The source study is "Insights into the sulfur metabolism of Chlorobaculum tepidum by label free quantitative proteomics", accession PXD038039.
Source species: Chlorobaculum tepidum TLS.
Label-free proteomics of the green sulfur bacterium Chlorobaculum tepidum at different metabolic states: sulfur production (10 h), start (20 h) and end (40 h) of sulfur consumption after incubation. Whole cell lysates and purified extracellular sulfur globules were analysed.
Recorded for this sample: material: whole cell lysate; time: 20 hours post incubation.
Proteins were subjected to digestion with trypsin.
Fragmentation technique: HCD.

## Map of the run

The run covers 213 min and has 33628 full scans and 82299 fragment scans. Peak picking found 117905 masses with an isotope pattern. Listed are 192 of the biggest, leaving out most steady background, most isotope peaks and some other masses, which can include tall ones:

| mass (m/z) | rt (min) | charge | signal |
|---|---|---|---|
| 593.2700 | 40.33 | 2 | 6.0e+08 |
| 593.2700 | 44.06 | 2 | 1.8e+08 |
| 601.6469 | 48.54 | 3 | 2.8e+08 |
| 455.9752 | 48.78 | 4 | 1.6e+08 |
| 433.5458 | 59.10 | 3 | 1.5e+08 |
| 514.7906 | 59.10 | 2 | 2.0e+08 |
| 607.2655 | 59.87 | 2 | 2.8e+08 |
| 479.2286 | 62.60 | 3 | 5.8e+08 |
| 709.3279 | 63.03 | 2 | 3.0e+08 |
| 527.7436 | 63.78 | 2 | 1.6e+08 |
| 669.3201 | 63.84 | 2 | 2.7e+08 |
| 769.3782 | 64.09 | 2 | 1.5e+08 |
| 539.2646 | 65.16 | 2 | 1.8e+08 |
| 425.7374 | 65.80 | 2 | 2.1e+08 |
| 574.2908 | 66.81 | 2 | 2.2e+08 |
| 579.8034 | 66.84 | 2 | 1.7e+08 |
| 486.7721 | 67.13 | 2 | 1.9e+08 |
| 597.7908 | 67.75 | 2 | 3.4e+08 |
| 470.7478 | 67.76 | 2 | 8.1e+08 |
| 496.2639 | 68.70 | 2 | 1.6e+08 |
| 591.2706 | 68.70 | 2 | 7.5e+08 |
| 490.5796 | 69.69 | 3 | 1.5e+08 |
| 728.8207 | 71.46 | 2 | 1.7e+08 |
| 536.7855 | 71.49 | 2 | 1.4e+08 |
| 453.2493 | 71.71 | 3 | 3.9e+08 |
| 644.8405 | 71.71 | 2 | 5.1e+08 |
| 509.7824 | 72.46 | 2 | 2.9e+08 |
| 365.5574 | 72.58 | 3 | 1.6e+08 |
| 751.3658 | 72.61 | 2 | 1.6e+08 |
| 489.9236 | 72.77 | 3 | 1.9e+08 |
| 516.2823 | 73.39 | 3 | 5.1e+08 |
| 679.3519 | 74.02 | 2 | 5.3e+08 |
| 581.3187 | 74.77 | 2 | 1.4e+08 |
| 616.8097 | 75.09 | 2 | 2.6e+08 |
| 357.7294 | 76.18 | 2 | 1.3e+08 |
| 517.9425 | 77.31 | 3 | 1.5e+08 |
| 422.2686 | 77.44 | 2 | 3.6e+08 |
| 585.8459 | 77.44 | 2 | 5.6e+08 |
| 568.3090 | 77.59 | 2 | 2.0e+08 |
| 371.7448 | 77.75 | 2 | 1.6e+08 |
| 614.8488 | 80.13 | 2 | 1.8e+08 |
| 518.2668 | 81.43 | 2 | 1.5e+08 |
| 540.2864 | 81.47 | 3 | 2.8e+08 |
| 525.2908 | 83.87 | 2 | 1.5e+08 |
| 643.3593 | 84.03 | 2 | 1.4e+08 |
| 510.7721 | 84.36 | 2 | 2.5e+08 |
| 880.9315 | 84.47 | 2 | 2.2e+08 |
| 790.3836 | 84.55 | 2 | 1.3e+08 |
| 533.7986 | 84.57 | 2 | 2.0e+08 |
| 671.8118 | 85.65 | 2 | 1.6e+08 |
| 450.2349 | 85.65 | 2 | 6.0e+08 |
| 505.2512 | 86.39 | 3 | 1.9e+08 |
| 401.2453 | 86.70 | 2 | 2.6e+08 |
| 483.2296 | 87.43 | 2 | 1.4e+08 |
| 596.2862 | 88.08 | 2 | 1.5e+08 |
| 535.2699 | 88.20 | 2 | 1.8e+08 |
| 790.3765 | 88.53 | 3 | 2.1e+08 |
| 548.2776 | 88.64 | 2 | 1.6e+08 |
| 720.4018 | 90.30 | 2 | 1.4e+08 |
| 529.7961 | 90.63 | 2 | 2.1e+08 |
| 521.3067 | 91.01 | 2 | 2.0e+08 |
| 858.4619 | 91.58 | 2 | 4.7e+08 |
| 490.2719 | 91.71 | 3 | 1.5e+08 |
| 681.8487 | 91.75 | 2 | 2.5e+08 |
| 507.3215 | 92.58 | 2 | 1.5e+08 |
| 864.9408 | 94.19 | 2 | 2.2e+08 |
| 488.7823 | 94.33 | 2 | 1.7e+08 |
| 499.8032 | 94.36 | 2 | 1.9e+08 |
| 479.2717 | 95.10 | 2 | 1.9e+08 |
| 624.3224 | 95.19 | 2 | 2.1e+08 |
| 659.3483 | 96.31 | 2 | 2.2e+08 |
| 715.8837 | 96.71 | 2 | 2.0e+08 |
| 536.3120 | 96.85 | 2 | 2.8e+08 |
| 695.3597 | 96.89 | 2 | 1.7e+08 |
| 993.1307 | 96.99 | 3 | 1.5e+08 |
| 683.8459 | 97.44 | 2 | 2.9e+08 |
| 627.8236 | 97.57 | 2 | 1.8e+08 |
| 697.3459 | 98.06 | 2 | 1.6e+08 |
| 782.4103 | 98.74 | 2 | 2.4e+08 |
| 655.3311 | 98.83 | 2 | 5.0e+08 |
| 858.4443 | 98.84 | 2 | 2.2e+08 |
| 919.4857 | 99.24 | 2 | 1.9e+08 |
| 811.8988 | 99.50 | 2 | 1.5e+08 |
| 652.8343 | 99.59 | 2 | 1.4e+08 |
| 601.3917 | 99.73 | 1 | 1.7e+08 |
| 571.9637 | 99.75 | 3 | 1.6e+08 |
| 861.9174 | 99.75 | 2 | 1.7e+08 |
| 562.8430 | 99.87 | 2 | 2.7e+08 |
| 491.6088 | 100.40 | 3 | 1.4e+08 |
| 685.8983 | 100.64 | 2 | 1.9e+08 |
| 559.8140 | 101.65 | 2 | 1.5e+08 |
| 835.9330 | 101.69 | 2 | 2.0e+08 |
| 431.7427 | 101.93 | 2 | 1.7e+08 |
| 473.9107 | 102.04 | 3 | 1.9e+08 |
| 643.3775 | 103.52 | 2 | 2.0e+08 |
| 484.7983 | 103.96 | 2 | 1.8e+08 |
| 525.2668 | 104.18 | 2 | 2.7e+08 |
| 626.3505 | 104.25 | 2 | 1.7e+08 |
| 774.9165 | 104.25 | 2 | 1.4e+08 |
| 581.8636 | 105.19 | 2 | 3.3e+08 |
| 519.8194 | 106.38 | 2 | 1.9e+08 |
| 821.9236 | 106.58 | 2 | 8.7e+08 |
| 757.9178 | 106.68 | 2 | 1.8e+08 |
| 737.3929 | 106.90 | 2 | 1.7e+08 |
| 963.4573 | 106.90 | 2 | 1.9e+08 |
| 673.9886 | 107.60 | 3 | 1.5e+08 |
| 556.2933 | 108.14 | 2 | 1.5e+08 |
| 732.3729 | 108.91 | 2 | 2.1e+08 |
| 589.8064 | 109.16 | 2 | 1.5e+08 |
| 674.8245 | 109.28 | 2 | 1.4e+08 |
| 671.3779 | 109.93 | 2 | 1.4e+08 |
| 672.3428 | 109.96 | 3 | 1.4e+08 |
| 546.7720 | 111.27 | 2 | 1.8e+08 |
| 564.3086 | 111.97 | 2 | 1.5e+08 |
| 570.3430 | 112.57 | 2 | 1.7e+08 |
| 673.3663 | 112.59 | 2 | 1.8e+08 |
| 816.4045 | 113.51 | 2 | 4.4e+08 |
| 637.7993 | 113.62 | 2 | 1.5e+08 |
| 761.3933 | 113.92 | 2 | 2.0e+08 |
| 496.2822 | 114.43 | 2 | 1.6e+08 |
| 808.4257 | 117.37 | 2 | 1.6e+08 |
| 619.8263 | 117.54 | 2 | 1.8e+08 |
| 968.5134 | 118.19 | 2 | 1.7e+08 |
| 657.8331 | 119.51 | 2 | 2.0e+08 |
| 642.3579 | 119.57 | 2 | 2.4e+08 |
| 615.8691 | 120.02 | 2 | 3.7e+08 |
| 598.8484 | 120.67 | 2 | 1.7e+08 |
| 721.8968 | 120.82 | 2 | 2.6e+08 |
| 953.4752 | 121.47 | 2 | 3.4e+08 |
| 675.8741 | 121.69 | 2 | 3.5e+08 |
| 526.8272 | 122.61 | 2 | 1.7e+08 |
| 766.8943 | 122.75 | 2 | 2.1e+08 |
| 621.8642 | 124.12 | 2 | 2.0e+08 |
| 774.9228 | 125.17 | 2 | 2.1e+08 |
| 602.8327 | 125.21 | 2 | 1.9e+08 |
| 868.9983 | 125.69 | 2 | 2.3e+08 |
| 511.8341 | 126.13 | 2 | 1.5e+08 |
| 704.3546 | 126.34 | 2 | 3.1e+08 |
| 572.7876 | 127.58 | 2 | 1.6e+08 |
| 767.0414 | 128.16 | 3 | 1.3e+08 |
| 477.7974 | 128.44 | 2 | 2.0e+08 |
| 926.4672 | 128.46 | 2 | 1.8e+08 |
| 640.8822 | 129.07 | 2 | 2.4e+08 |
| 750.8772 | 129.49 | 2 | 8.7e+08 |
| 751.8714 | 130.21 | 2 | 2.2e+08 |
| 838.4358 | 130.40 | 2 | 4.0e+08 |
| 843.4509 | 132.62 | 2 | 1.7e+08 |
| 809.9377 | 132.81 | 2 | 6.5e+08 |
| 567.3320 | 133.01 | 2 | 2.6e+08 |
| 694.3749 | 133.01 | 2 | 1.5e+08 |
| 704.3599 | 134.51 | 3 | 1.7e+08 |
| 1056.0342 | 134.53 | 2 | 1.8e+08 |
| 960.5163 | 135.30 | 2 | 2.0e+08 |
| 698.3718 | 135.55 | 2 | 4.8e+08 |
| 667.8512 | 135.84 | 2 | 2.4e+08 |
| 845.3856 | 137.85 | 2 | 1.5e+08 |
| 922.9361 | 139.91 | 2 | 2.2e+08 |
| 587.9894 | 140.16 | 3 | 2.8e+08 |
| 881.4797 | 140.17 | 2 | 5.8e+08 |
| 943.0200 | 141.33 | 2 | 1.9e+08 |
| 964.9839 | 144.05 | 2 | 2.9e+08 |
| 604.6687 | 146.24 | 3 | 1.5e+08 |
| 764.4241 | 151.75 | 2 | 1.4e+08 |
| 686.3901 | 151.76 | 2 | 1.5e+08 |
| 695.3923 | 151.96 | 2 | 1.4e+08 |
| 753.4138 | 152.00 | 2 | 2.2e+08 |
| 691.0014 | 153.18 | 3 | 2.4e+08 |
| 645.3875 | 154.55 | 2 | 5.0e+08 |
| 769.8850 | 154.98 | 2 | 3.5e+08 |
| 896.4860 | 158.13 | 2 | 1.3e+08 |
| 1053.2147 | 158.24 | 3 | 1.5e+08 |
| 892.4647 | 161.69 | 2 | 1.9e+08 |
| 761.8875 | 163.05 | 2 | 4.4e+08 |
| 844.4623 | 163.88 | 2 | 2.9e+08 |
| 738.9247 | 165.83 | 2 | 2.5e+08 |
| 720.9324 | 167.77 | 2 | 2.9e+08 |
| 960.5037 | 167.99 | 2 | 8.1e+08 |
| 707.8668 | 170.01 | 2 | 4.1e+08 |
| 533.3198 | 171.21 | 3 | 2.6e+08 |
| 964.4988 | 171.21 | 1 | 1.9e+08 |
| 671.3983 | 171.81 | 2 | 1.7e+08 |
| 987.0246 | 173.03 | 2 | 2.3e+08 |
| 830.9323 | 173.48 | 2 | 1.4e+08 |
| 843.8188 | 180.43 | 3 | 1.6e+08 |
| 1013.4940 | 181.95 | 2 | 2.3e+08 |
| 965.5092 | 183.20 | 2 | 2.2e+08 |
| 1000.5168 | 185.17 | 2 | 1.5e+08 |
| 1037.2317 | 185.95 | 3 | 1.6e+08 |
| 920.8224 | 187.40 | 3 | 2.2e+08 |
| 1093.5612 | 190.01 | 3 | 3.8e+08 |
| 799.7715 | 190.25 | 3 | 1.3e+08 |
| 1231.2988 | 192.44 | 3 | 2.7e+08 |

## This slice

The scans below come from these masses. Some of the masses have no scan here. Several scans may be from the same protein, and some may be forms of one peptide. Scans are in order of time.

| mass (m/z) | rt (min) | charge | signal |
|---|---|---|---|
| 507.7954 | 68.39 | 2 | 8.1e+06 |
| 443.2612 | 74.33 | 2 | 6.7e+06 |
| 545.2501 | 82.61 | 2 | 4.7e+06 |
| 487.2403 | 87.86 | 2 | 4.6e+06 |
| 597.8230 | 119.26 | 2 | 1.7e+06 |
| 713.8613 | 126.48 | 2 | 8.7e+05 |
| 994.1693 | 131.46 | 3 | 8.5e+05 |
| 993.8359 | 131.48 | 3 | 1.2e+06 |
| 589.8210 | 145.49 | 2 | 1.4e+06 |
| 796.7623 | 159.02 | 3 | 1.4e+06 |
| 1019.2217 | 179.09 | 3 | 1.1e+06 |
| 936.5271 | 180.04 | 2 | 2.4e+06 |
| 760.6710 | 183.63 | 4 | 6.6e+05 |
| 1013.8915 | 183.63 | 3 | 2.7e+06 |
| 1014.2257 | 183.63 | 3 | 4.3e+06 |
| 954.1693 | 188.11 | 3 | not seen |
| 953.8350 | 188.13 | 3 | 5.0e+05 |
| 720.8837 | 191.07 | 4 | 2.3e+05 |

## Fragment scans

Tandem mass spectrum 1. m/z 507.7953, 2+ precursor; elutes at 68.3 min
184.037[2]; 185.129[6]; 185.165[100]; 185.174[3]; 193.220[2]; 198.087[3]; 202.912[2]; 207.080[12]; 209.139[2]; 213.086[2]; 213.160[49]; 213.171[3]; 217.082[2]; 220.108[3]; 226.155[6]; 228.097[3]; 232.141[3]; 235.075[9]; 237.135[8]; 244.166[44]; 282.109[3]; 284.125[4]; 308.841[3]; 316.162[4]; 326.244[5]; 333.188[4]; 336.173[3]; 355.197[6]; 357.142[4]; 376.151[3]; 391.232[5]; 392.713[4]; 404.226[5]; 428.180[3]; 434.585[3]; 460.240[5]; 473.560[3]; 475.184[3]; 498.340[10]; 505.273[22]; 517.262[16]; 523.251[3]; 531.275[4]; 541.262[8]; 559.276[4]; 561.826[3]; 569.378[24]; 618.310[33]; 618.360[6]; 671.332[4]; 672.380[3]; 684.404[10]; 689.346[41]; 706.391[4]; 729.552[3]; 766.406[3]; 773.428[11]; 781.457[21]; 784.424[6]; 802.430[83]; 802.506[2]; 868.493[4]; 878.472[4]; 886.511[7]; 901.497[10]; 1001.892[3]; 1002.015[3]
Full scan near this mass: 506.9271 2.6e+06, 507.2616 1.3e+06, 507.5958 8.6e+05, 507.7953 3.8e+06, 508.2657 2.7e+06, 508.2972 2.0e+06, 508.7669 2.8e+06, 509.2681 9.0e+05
Marked peaks:
  185.165 a(2)
  802.430 y(8)
  213.160 b(2)
  244.166 y(2)
  689.346 y(7)
  618.310 y(6)
  517.262 y(5)
  901.497 y(9)
  355.197 y(3)-H2O
  784.424 y(8)-H2O
  226.155 y(2)-H2O
  185.129 internal-LA
  326.244 b(3)
  460.240 y(4)
  671.332 y(7)-H2O
  392.713 y(8)-H2O^2
  336.173 y(7)-H2O^2
  217.082 internal-SE
First choice: LVLATGSEPK - confident
Probable second peptide in the scan: M[+15.9949]SPDAPIIR [z=2] - b(2) 235.075, y(4) 498.340, y(5) 569.378, y(6) 684.404, y(7) 781.457, y(8) 868.493

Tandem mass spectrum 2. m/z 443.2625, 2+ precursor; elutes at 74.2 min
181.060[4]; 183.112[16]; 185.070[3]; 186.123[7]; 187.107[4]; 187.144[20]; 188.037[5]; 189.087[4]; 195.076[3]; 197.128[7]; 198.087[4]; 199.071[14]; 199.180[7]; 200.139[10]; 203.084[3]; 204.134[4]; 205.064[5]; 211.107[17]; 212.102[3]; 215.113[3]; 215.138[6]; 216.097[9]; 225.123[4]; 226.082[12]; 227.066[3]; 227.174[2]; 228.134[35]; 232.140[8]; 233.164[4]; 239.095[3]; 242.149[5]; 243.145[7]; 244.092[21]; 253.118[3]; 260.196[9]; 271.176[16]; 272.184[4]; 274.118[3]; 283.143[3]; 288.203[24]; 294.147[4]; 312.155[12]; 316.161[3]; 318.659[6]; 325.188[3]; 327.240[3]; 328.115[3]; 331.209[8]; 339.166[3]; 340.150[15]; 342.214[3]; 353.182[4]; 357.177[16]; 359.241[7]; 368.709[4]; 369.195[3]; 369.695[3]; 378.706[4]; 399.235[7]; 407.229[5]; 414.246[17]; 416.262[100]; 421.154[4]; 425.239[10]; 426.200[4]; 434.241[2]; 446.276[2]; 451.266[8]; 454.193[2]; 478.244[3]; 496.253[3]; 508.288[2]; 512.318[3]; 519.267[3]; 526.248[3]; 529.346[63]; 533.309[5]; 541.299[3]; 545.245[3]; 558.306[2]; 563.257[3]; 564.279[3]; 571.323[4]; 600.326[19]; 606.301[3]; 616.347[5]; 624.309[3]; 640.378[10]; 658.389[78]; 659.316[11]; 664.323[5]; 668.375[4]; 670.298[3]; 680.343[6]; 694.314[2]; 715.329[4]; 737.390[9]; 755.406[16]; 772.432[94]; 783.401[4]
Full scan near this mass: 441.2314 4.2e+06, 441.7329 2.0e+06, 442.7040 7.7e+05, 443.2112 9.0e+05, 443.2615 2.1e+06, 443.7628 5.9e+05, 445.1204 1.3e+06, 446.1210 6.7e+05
Marked peaks:
  416.262 y(4)
  772.432 y(7)
  658.389 y(6)
  529.346 y(5)
  228.134 b(2)
  288.203 y(2)
  244.092 internal-NE
  211.107 b(2)-NH3
  357.177 b(3)
  271.176 y(2)-NH3
  755.406 y(7)-NH3
  340.150 b(3)-NH3
  226.082 internal-NE-H2O
  640.378 y(6)-H2O
  200.139 a(2)
  216.097 internal-NE-CO
  399.235 y(4)-NH3
  359.241 y(3)
  242.149 internal-LGA
  339.166 b(3)-H2O
  342.214 y(3)-NH3
  512.318 y(5)-NH3
First choice: INELGAIR - confident

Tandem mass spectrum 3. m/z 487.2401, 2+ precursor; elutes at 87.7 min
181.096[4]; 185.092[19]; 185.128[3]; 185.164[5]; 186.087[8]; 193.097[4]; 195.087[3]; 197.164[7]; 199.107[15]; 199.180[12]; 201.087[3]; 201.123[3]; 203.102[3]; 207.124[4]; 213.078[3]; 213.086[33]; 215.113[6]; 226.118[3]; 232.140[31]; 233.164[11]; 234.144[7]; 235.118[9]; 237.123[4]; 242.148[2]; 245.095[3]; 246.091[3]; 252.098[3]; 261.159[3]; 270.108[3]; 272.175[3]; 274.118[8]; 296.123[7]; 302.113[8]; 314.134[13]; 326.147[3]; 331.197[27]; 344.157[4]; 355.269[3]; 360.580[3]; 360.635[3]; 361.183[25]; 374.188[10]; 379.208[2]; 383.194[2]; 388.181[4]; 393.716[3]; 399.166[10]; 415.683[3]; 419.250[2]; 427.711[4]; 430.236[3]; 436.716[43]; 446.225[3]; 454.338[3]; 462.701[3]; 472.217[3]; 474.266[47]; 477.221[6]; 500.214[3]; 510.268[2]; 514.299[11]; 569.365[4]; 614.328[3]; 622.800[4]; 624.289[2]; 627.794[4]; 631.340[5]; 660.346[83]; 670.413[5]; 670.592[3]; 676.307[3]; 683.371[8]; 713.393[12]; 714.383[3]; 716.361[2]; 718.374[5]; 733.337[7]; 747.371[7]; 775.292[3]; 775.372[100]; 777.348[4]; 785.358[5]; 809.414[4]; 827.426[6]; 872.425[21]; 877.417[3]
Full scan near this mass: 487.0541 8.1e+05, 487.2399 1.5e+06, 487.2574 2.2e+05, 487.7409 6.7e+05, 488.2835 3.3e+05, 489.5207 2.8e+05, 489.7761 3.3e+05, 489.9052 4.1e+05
Marked peaks:
  775.372 y(6)
  660.346 y(5)
  474.266 y(4)
  436.716 y(7)^2
  213.086 internal-PD
  232.140 y(2)
  361.183 y(3)
  872.425 y(7)
  185.092 internal-PD-CO
  199.107 b(2)
  314.134 b(3)
  399.166 internal-PDW
  302.113 internal-DW
  274.118 internal-DW-CO
  296.123 b(3)-H2O
  215.113 y(2)-NH3
  427.711 y(7)-H2O^2
  344.157 y(3)-NH3
  181.096 b(2)-H2O
  472.217 a(4)
  500.214 b(4)
First choice: TPDWLEGR - confident

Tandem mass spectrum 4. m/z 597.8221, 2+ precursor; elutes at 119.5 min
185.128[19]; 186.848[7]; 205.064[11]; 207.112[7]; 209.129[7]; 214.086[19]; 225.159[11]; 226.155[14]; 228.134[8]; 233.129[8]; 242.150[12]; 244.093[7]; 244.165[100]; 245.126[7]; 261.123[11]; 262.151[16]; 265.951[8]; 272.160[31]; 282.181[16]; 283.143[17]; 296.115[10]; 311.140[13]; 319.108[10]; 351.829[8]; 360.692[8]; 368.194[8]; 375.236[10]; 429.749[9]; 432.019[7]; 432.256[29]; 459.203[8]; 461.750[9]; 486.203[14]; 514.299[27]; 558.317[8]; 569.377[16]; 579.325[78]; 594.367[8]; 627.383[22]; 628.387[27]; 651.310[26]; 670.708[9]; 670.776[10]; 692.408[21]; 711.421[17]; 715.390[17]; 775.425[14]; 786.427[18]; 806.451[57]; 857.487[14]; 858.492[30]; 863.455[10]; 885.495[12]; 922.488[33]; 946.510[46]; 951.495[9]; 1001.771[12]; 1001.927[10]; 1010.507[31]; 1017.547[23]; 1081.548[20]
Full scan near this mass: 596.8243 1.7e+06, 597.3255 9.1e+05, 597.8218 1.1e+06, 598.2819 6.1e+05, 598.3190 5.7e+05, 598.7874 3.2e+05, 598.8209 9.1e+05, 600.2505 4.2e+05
Marked peaks:
  579.325 y(5)
  806.451 y(7)
  946.510 y(9)-CH4SO
  1010.507 y(9)
  432.256 y(4)
  1017.547 y(10)-CH4SO
  692.408 y(6)
  1081.548 y(10)
  185.128 b(2)
  262.151 y(2)
  486.203 b(5)-NH3
  242.150 b(3)
  375.236 y(3)
  319.108 internal-GM[+15.9949]N
  245.126 y(2)-NH3
First choice: IAGM[+15.9949]NLFGLSR - fairly confident

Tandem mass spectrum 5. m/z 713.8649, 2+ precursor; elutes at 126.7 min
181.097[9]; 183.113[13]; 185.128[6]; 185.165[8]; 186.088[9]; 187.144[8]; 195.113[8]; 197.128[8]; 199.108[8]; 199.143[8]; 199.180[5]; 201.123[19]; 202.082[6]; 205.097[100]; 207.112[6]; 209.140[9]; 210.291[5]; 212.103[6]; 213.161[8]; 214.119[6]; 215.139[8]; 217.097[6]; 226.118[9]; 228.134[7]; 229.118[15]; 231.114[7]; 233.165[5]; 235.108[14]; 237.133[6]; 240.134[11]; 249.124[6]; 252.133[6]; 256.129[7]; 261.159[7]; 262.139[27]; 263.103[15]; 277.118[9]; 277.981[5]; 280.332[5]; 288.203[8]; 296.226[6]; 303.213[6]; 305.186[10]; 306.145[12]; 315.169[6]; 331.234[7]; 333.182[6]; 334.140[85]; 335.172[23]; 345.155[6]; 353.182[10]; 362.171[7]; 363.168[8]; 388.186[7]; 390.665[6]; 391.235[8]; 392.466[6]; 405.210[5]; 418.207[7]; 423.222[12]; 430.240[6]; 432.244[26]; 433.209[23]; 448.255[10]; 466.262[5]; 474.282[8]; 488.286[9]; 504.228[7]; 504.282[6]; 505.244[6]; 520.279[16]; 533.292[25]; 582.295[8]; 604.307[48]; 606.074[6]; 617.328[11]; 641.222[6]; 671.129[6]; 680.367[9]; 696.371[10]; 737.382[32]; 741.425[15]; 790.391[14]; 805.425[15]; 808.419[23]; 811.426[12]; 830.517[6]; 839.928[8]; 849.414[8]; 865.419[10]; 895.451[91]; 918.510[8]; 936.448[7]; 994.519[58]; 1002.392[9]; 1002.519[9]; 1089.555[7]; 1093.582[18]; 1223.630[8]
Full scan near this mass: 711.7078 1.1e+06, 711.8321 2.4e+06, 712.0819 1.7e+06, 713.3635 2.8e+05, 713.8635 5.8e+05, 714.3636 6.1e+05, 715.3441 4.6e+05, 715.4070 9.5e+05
Marked peaks:
  205.097 b(2)
  895.451 y(9)
  334.140 b(3)
  994.519 y(10)
  737.382 y(7)
  262.139 y(2)
  432.244 y(4)
  533.292 y(5)
  808.419 y(8)
  433.209 b(4)
  201.123 internal-EV-CO
  1093.582 y(11)
  229.118 internal-EV
  306.145 a(3)
  680.367 y(6)
  277.118 internal-FE
  363.168 internal-SAGF
  199.143 internal-VV
  231.114 internal-FT-H2O
  249.124 internal-FT
  405.210 a(4)
First choice: GFEVVSAGFTGIDK - confident

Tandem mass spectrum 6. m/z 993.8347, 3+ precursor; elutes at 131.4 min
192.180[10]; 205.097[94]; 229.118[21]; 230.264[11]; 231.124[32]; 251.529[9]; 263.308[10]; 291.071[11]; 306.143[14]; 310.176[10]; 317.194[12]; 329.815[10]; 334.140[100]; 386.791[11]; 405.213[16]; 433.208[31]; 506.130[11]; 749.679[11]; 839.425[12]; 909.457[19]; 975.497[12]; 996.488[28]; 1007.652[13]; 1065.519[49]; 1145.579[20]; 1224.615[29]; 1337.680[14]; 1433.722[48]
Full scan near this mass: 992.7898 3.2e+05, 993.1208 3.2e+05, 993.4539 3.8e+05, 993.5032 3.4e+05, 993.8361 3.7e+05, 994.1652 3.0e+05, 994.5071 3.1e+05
Marked peaks:
  334.140 b(3)
  205.097 b(2)
  1065.519 y(9)
  1433.722 y(13)
  433.208 b(4)
  229.118 internal-EV
  405.213 a(4)
  306.143 a(3)
  839.425 y(7)
First choice: GFEVVSAGFTGIDKHPGTLPETSNQYVK with an M+1 precursor - tentative

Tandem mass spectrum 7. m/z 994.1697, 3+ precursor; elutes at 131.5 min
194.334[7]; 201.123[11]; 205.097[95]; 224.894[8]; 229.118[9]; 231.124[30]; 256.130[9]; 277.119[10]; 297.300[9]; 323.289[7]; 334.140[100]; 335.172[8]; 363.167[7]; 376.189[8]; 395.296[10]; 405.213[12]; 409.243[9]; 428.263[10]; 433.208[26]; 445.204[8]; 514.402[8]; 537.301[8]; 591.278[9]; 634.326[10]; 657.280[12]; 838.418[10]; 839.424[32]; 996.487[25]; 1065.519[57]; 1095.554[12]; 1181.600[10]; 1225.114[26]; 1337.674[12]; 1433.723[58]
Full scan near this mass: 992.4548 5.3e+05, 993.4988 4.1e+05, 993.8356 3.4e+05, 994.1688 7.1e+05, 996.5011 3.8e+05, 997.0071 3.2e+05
Marked peaks:
  334.140 b(3)
  205.097 b(2)
  1433.723 y(13)
  1065.519 y(9)
  839.424 y(7)
  433.208 b(4)
  405.213 a(4)
  657.280 internal-PETSNQ
  201.123 internal-EV-CO
  277.119 internal-FE
  256.130 internal-PGT
  409.243 y(3)
  229.118 internal-EV
  537.301 y(4)
  376.189 internal-FEV
  363.167 internal-SAGF
First choice: GFEVVSAGFTGIDKHPGTLPETSNQYVK with an M+2 precursor - fairly confident

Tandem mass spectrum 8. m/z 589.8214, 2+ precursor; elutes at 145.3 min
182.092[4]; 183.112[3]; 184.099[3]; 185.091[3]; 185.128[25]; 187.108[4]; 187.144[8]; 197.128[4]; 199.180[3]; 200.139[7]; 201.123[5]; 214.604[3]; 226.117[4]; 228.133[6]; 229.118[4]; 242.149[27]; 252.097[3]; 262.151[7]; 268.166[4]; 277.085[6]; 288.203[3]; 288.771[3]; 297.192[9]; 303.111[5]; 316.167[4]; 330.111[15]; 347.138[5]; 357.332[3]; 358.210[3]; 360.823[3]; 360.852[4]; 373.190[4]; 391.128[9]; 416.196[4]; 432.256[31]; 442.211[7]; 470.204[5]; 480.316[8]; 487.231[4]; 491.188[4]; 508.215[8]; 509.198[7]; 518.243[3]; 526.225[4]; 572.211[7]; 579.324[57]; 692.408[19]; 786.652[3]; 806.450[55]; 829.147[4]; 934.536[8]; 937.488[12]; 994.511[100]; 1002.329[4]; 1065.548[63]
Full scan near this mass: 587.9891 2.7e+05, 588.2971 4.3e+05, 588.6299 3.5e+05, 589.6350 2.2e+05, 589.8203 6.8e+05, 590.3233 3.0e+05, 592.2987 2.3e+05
Against scan 4, this peptide measures about 16.00 Da lighter. Recurring here: that scan's b(2), b(3), y(2), y(4), y(5), y(6) and y(7). Shifted by that mass: that scan's y(9) to 994.511, y(10) to 1065.548.
Marked peaks:
  994.511 y(9)
  1065.548 y(10)
  579.324 y(5)
  806.450 y(7)
  432.256 y(4)
  242.149 b(3)
  185.128 b(2)
  692.408 y(6)
  937.488 y(8)
  200.139 internal-NL-CO
  262.151 y(2)
  228.133 internal-NL
  303.111 internal-GMN
  470.204 b(5)-NH3
  201.123 internal-LS
  487.231 b(5)
  373.190 b(4)
  416.196 internal-GMNL
  183.112 internal-LS-H2O
  358.210 y(3)-NH3
First choice: IAGMNLFGLSR - confident

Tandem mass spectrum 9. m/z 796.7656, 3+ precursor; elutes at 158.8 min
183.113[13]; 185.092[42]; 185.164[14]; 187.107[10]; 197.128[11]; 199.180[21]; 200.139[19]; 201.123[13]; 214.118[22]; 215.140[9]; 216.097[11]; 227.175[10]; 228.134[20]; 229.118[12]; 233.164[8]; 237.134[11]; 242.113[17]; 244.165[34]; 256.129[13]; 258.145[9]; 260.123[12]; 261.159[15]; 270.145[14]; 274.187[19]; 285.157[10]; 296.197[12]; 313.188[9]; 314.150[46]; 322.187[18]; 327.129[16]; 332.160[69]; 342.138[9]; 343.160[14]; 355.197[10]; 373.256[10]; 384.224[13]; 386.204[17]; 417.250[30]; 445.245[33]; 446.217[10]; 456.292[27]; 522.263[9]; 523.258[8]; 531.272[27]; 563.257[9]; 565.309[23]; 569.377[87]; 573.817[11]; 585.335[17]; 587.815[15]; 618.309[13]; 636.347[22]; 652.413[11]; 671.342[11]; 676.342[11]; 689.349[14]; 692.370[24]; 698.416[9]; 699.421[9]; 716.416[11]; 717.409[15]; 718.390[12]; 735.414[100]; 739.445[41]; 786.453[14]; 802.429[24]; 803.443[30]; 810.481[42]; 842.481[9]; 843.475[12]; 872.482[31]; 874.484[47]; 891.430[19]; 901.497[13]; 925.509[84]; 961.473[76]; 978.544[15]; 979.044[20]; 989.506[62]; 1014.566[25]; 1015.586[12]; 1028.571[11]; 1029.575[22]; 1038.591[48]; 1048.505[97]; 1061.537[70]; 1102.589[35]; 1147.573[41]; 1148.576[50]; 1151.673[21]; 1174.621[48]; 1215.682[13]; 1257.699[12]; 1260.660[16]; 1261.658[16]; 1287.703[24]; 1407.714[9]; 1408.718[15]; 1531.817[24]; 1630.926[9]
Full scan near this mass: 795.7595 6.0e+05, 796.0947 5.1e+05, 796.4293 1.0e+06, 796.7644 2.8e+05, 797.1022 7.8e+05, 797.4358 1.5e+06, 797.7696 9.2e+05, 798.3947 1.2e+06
Marked peaks:
  244.165 y(2)
  802.429 y(8)
  979.044 y(19)^2 isotope
  242.113 b(3)-H2O
  978.544 y(19)^2
  343.160 b(4)-H2O
  689.349 y(7)
  618.309 y(6)
  901.497 y(9)
  260.123 b(3)
  1257.699 y(12)
  187.107 y(3)^2
  355.197 y(3)-H2O
First choice: SATTAGGVVISWDKLVLATGSEPK with an M+1 precursor - fairly confident

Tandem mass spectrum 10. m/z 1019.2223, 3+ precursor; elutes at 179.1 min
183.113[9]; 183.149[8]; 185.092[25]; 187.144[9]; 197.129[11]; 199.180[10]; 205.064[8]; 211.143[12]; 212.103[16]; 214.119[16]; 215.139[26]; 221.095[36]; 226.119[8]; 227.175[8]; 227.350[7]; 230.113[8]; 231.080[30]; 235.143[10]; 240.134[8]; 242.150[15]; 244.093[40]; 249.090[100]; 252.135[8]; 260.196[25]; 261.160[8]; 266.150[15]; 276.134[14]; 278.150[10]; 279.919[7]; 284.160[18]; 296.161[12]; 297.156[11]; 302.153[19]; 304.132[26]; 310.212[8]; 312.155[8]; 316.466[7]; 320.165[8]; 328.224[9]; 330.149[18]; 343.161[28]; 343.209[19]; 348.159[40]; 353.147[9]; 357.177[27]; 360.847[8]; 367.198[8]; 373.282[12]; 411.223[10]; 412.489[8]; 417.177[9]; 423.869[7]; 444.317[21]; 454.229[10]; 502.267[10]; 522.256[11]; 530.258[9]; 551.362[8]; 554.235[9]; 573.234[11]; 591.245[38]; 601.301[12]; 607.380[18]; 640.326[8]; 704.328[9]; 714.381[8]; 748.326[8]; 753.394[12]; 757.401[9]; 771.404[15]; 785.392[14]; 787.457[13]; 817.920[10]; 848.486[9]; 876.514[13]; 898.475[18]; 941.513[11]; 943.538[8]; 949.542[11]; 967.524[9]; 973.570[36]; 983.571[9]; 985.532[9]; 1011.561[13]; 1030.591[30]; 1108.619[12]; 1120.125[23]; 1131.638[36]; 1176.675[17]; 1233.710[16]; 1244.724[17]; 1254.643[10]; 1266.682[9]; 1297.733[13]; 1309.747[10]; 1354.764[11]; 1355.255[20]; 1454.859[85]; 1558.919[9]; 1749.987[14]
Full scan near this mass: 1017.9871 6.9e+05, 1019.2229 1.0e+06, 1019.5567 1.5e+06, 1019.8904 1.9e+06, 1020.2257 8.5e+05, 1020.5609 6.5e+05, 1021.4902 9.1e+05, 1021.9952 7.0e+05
Marked peaks:
  249.090 b(2)
  1454.859 y(14)
  244.093 internal-NE
  348.159 b(3)
  591.245 b(5)
  221.095 a(2)
  1131.638 y(11)
  973.570 y(9)
  1030.591 y(10)
  231.080 b(2)-H2O
  343.161 internal-VNE
  357.177 internal-NEL
  215.139 internal-LT
  185.092 b(2)-CH4SO
  260.196 y(2)
  1120.125 y(21)^2
  444.317 y(4)
  1355.255 y(25)^2 isotope
  330.149 b(3)-H2O
  284.160 b(3)-CH4SO
  607.380 y(5)
  1244.724 y(12)
  1176.675 y(22)^2
  214.119 internal-VN
  242.150 internal-LQ
  1749.987 y(17)
  276.134 internal-QF
  787.457 y(15)-H2O^2
  876.514 y(8)
  1297.733 y(24)^2
  601.301 internal-PPTAYA
  296.161 internal-PPT
  211.143 internal-PL
  373.282 y(3)
  197.129 internal-LT-H2O
  1354.764 y(25)^2
  573.234 b(5)-H2O
  278.150 internal-PPT-H2O
  199.180 internal-LL-CO
  704.328 b(6)
  530.258 internal-PPTAY
  328.224 internal-LLT
  187.144 y(3)^2
  320.165 a(3)
  252.135 internal-GPP
  310.212 internal-LLT-H2O
  183.149 internal-PL-CO
  367.198 internal-PPTA
  640.326 b(6)-CH4SO
  227.175 internal-LL
First choice: M[+15.9949]TVNELLTLQFGTHPLLTGPPTAYALIK - confident

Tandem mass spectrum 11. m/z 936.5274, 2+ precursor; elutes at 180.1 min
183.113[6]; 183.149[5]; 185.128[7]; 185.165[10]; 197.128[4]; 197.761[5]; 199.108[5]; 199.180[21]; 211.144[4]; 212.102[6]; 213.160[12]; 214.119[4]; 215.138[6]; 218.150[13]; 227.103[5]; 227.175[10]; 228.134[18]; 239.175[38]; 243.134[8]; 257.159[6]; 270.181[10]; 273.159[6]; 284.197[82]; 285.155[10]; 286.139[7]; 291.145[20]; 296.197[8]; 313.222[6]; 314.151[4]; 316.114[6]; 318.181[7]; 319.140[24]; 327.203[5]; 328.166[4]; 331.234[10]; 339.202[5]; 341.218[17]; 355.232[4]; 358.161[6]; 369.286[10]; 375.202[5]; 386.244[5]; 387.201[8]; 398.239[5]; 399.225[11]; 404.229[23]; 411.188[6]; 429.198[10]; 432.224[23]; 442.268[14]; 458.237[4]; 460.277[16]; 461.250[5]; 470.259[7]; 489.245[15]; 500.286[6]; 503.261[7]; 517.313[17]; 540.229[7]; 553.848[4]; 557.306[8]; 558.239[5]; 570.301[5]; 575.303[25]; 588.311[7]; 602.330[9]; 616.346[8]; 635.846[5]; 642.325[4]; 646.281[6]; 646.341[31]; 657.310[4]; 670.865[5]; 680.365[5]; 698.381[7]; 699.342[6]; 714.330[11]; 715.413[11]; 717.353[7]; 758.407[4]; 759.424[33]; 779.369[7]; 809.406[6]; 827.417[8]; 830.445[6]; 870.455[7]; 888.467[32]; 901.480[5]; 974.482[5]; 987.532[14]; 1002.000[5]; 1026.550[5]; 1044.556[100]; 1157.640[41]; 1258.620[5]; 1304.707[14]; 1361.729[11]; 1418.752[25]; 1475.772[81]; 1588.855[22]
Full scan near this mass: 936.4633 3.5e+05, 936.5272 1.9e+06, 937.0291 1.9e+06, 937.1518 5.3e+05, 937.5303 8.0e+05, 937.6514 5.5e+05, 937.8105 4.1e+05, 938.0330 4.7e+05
Marked peaks:
  1044.556 y(10)
  284.197 b(3)
  1475.772 y(15)
  1157.640 y(11)
  759.424 y(7)
  888.467 y(8)
  646.341 y(6)
  1418.752 y(14)
  575.303 y(5)
  319.140 internal-GGGF
  1588.855 y(16)
  199.180 internal-II-CO
  228.134 internal-IGG
  341.218 internal-IIGG
  460.277 y(4)
  987.532 y(9)
  1304.707 y(12)
  442.268 y(4)-H2O
  218.150 y(2)
  1361.729 y(13)
  399.225 internal-IGVE
  715.413 b(8)
  331.234 y(3)
  270.181 internal-IGV
  429.198 internal-ELAD
  285.155 internal-IGGG
  227.175 internal-II
  243.134 internal-EL
  286.139 internal-GVE
  318.181 internal-GFI
  185.128 internal-AI
  870.455 y(8)-H2O
  313.222 y(3)-H2O
  215.138 internal-EL-CO
  358.161 internal-DEL
  316.114 internal-ADE
  1026.550 y(10)-H2O
  375.202 internal-GGFI
  355.232 internal-AIIG
First choice: VAIIGGGFIGVELADELAK - confident

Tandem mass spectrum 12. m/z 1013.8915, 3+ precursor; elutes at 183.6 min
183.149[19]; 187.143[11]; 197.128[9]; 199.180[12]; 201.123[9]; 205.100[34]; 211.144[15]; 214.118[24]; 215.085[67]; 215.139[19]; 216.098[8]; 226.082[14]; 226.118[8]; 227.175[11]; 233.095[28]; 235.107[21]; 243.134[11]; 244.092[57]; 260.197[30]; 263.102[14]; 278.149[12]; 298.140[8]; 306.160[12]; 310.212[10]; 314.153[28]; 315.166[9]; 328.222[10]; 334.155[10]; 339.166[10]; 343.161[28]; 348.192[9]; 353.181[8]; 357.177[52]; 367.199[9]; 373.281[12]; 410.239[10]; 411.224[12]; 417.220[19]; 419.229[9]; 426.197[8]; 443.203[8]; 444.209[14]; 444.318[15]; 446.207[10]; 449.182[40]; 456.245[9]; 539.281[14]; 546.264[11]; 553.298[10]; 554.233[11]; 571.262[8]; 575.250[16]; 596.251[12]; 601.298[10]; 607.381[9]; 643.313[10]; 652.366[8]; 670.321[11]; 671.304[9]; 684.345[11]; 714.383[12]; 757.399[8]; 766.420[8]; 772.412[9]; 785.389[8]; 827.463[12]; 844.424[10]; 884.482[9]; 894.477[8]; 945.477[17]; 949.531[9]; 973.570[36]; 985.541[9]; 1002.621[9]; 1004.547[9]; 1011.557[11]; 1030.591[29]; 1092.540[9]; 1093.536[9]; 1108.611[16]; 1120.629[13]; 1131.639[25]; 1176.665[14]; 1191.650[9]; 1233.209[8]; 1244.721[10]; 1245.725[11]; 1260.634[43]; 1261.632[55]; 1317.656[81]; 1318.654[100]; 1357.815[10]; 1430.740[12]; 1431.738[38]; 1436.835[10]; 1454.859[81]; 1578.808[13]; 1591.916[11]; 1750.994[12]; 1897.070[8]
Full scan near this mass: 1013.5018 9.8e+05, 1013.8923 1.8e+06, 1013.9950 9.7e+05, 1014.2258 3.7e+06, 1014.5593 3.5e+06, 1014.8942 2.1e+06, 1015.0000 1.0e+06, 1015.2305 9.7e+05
Compared with scan 10, this peptide measures about 15.99 Da lighter. Shared peaks include that scan's y(4), y(5), y(9), y(10), y(11), y(12), y(14) and y(22)^2. Moved by the same mass: that scan's b(2) to 233.095, b(5) to 575.250.
Marked peaks:
  1454.859 y(14)
  215.085 b(2)-H2O
  357.177 internal-NEL
  973.570 y(9)
  205.100 a(2)
  260.197 y(2)
  1030.591 y(10)
  233.095 b(2)
  343.161 internal-VNE
  314.153 b(3)-H2O
  1131.639 y(11)
  575.250 b(5)
  444.318 y(4)
  444.209 internal-TVNE
  1176.665 y(22)^2
  1430.740 b(13)-H2O
  373.281 y(3)
  187.143 y(3)^2
  1591.916 y(15)
  1245.725 y(12) isotope
  670.321 b(6)-H2O
  1244.721 y(12)
  339.166 internal-NEL-H2O
  310.212 internal-LLT-H2O
  446.207 b(4)
  1357.815 y(13)
  601.298 internal-PPTAYA
  328.222 internal-LLT
  367.199 internal-PPTA
  456.245 internal-VNEL
  671.304 b(6)-NH3
  1004.547 y(19)-NH3^2
  607.381 y(5)
  419.229 internal-AYAL
  348.192 internal-YAL
  315.166 internal-TVN
  353.181 internal-TGPP
  443.203 internal-FGTH
  1897.070 y(18)
  1233.209 y(23)^2
First choice: MTVNELLTLQFGTHPLLTGPPTAYALIK - confident
Probable second peptide in the scan: DFWFIGPAFTALNEGGQR [z=2] - b(2) 263.102, y(4) 417.220, b(3) 449.182, y(5) 546.264, b(4) 596.251, y(8) 844.424, y(9) 945.477, y(10) 1092.540, y(12) 1260.634, y(13) 1317.656

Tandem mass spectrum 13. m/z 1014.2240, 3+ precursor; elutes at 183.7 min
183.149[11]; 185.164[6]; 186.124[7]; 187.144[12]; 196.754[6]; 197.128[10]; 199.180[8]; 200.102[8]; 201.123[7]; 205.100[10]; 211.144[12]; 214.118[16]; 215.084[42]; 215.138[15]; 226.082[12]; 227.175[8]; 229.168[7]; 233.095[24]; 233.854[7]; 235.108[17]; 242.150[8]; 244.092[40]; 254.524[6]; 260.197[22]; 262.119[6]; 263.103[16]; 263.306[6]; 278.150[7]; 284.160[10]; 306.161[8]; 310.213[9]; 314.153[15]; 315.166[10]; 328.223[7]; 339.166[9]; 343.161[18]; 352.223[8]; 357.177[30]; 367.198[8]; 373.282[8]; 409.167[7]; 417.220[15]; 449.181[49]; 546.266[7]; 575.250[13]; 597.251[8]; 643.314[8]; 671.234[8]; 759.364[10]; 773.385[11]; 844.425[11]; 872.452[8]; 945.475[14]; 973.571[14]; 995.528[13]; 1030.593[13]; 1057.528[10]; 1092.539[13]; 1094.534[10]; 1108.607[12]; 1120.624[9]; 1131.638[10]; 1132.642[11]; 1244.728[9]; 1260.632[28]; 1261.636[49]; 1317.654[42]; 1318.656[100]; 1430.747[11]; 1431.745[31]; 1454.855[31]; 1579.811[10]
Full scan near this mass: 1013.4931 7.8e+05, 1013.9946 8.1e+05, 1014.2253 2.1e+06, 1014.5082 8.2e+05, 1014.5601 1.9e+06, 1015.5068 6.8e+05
Marked peaks:
  215.084 b(2)-H2O
  1454.855 y(14)
  357.177 internal-NEL
  233.095 b(2)
  260.197 y(2)
  343.161 internal-VNE
  314.153 b(3)-H2O
  973.571 y(9)
  575.250 b(5)
  1030.593 y(10)
  187.144 y(3)^2
  1132.642 y(11) isotope
  1131.638 y(11)
  315.166 internal-TVN
  205.100 a(2)
  310.213 internal-LLT-H2O
  1244.728 y(12)
  339.166 internal-NEL-H2O
  367.198 internal-PPTA
  373.282 y(3)
  328.223 internal-LLT
First choice: MTVNELLTLQFGTHPLLTGPPTAYALIK with an M+1 precursor - leaning; or MTVNELLTLQ[+0.9840]FGTHPLLTGPPTAYALIK - doubtful

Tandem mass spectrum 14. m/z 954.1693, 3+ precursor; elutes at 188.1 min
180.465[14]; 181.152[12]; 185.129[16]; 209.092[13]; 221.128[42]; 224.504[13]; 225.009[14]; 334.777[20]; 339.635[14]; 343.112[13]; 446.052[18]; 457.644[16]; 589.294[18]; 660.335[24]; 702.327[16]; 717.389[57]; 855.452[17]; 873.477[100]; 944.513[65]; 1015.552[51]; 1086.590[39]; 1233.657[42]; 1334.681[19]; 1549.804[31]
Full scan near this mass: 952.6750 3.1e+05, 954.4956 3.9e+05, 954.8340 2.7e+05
Marked peaks:
  873.477 y(8)
  944.513 y(9)
  717.389 y(6)
  1015.552 y(10)
  1233.657 y(12)
  221.128 a(2)
  1086.590 y(11)
  1549.804 y(16)
  660.335 b(7)-H2O
  589.294 b(6)-H2O
  185.129 internal-IA
First choice: TFSGTIAIFSTAIGGTTFAAAGVTEQLAR with an M+1 precursor - fairly confident

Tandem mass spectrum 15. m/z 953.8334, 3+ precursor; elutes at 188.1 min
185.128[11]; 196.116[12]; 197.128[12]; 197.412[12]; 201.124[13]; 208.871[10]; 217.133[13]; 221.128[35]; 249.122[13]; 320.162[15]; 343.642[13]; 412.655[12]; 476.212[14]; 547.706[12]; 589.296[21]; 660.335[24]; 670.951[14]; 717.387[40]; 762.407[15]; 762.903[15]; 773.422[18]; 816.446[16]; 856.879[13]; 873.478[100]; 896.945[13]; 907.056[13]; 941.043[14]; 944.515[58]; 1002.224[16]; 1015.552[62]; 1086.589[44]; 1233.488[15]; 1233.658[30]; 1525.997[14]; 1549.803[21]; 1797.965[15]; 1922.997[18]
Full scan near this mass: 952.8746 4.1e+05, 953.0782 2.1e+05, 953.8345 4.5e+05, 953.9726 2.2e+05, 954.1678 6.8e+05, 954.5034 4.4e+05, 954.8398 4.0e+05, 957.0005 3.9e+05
Marked peaks:
  873.478 y(8)
  1015.552 y(10)
  944.515 y(9)
  1086.589 y(11)
  717.387 y(6)
  221.128 a(2)
  1233.658 y(12)
  660.335 b(7)-H2O
  589.296 b(6)-H2O
  1549.803 y(16)
  773.422 b(8)-H2O
  320.162 internal-TFA
  476.212 b(5)-H2O
  201.124 internal-VT
  249.122 b(2)
  185.128 internal-IA
First choice: TFSGTIAIFSTAIGGTTFAAAGVTEQLAR - fairly confident

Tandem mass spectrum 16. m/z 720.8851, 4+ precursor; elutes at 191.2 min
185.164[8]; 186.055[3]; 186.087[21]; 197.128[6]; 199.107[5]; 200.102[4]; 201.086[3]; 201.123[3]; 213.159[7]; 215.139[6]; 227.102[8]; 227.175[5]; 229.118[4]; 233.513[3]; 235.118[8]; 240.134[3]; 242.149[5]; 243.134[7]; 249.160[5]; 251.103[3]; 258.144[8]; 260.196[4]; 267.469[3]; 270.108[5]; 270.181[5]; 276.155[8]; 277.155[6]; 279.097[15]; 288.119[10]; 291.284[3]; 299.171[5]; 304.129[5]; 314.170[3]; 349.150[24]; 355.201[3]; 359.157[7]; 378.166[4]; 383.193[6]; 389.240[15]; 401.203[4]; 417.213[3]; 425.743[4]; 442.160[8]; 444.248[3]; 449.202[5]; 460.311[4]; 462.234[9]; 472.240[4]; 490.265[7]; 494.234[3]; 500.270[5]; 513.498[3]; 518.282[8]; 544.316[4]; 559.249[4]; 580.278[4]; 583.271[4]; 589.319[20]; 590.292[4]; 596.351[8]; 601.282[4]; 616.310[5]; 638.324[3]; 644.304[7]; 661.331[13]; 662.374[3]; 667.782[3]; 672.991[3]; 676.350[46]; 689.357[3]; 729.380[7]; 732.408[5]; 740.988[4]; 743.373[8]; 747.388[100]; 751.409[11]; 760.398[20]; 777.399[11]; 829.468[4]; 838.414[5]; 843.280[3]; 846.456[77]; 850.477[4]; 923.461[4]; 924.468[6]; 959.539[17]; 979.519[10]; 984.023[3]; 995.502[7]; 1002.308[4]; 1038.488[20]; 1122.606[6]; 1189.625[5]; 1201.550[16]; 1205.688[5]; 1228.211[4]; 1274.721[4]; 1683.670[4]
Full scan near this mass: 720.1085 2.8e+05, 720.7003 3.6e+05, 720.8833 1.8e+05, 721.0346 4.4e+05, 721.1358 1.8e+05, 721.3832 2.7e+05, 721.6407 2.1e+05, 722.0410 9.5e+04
Marked peaks:
  777.399 y(7)
  751.409 b(7)
  979.519 b(9)
  995.502 y(9)
  490.265 b(9)^2
  924.468 y(8)
  838.414 y(15)^2
  1205.688 b(11)
  425.743 b(8)^2
  260.196 y(2)
  850.477 b(8)
  460.311 y(4)
  662.374 y(6)
  638.324 b(6)
First choice: KGHDVTLVEILPHVLSM[+15.9949]AFDSDLSLK - fairly confident

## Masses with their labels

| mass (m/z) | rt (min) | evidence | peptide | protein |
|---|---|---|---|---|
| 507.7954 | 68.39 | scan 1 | LVLATGSEPK | NADH oxidase, putative (Q8KAS7) |
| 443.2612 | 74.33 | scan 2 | INELGAIR | NADH oxidase, putative (Q8KAS7) |
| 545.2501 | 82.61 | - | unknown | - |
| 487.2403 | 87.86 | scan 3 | TPDWLEGR | NADH oxidase, putative (Q8KAS7) |
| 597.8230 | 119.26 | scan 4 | IAGM[+15.9949]NLFGLSR | NADH oxidase, putative (Q8KAS7) |
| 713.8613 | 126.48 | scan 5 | GFEVVSAGFTGIDK | NADH oxidase, putative (Q8KAS7) |
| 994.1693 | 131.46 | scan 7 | GFEVVSAGFTGIDKHPGTLPETSNQYVK with an M+2 precursor | NADH oxidase, putative (Q8KAS7) |
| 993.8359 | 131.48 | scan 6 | GFEVVSAGFTGIDKHPGTLPETSNQYVK with an M+1 precursor (uncertain) | NADH oxidase, putative (Q8KAS7), if the peptide is right |
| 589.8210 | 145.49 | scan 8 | IAGMNLFGLSR | NADH oxidase, putative (Q8KAS7) |
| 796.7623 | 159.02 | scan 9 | SATTAGGVVISWDKLVLATGSEPK with an M+1 precursor | NADH oxidase, putative (Q8KAS7) |
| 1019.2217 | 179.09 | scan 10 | M[+15.9949]TVNELLTLQFGTHPLLTGPPTAYALIK | NADH oxidase, putative (Q8KAS7) |
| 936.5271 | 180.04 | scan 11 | VAIIGGGFIGVELADELAK | NADH oxidase, putative (Q8KAS7) |
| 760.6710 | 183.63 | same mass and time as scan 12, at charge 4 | MTVNELLTLQFGTHPLLTGPPTAYALIK | NADH oxidase, putative (Q8KAS7) |
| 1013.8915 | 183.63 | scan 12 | MTVNELLTLQFGTHPLLTGPPTAYALIK | NADH oxidase, putative (Q8KAS7) |
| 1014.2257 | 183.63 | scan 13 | MTVNELLTLQFGTHPLLTGPPTAYALIK with an M+1 precursor (uncertain) | NADH oxidase, putative (Q8KAS7) |
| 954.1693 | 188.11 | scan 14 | TFSGTIAIFSTAIGGTTFAAAGVTEQLAR with an M+1 precursor | NADH oxidase, putative (Q8KAS7) |
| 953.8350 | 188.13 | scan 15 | TFSGTIAIFSTAIGGTTFAAAGVTEQLAR | NADH oxidase, putative (Q8KAS7) |
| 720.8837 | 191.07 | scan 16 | KGHDVTLVEILPHVLSM[+15.9949]AFDSDLSLK | NADH oxidase, putative (Q8KAS7) |

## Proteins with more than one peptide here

- Scans 1, 2, 3, 4, 5, 7, 8, 9, 10, 11, 12, 13, 14, 15 and 16: 11 peptides of NADH oxidase, putative (CT2078, Q8KAS7). These scans cover residues 88-119, 147-191, 254-261, 305-315, 318-346, 349-376 and 412-439 of its 452 residues. Scan 6 may belong here too.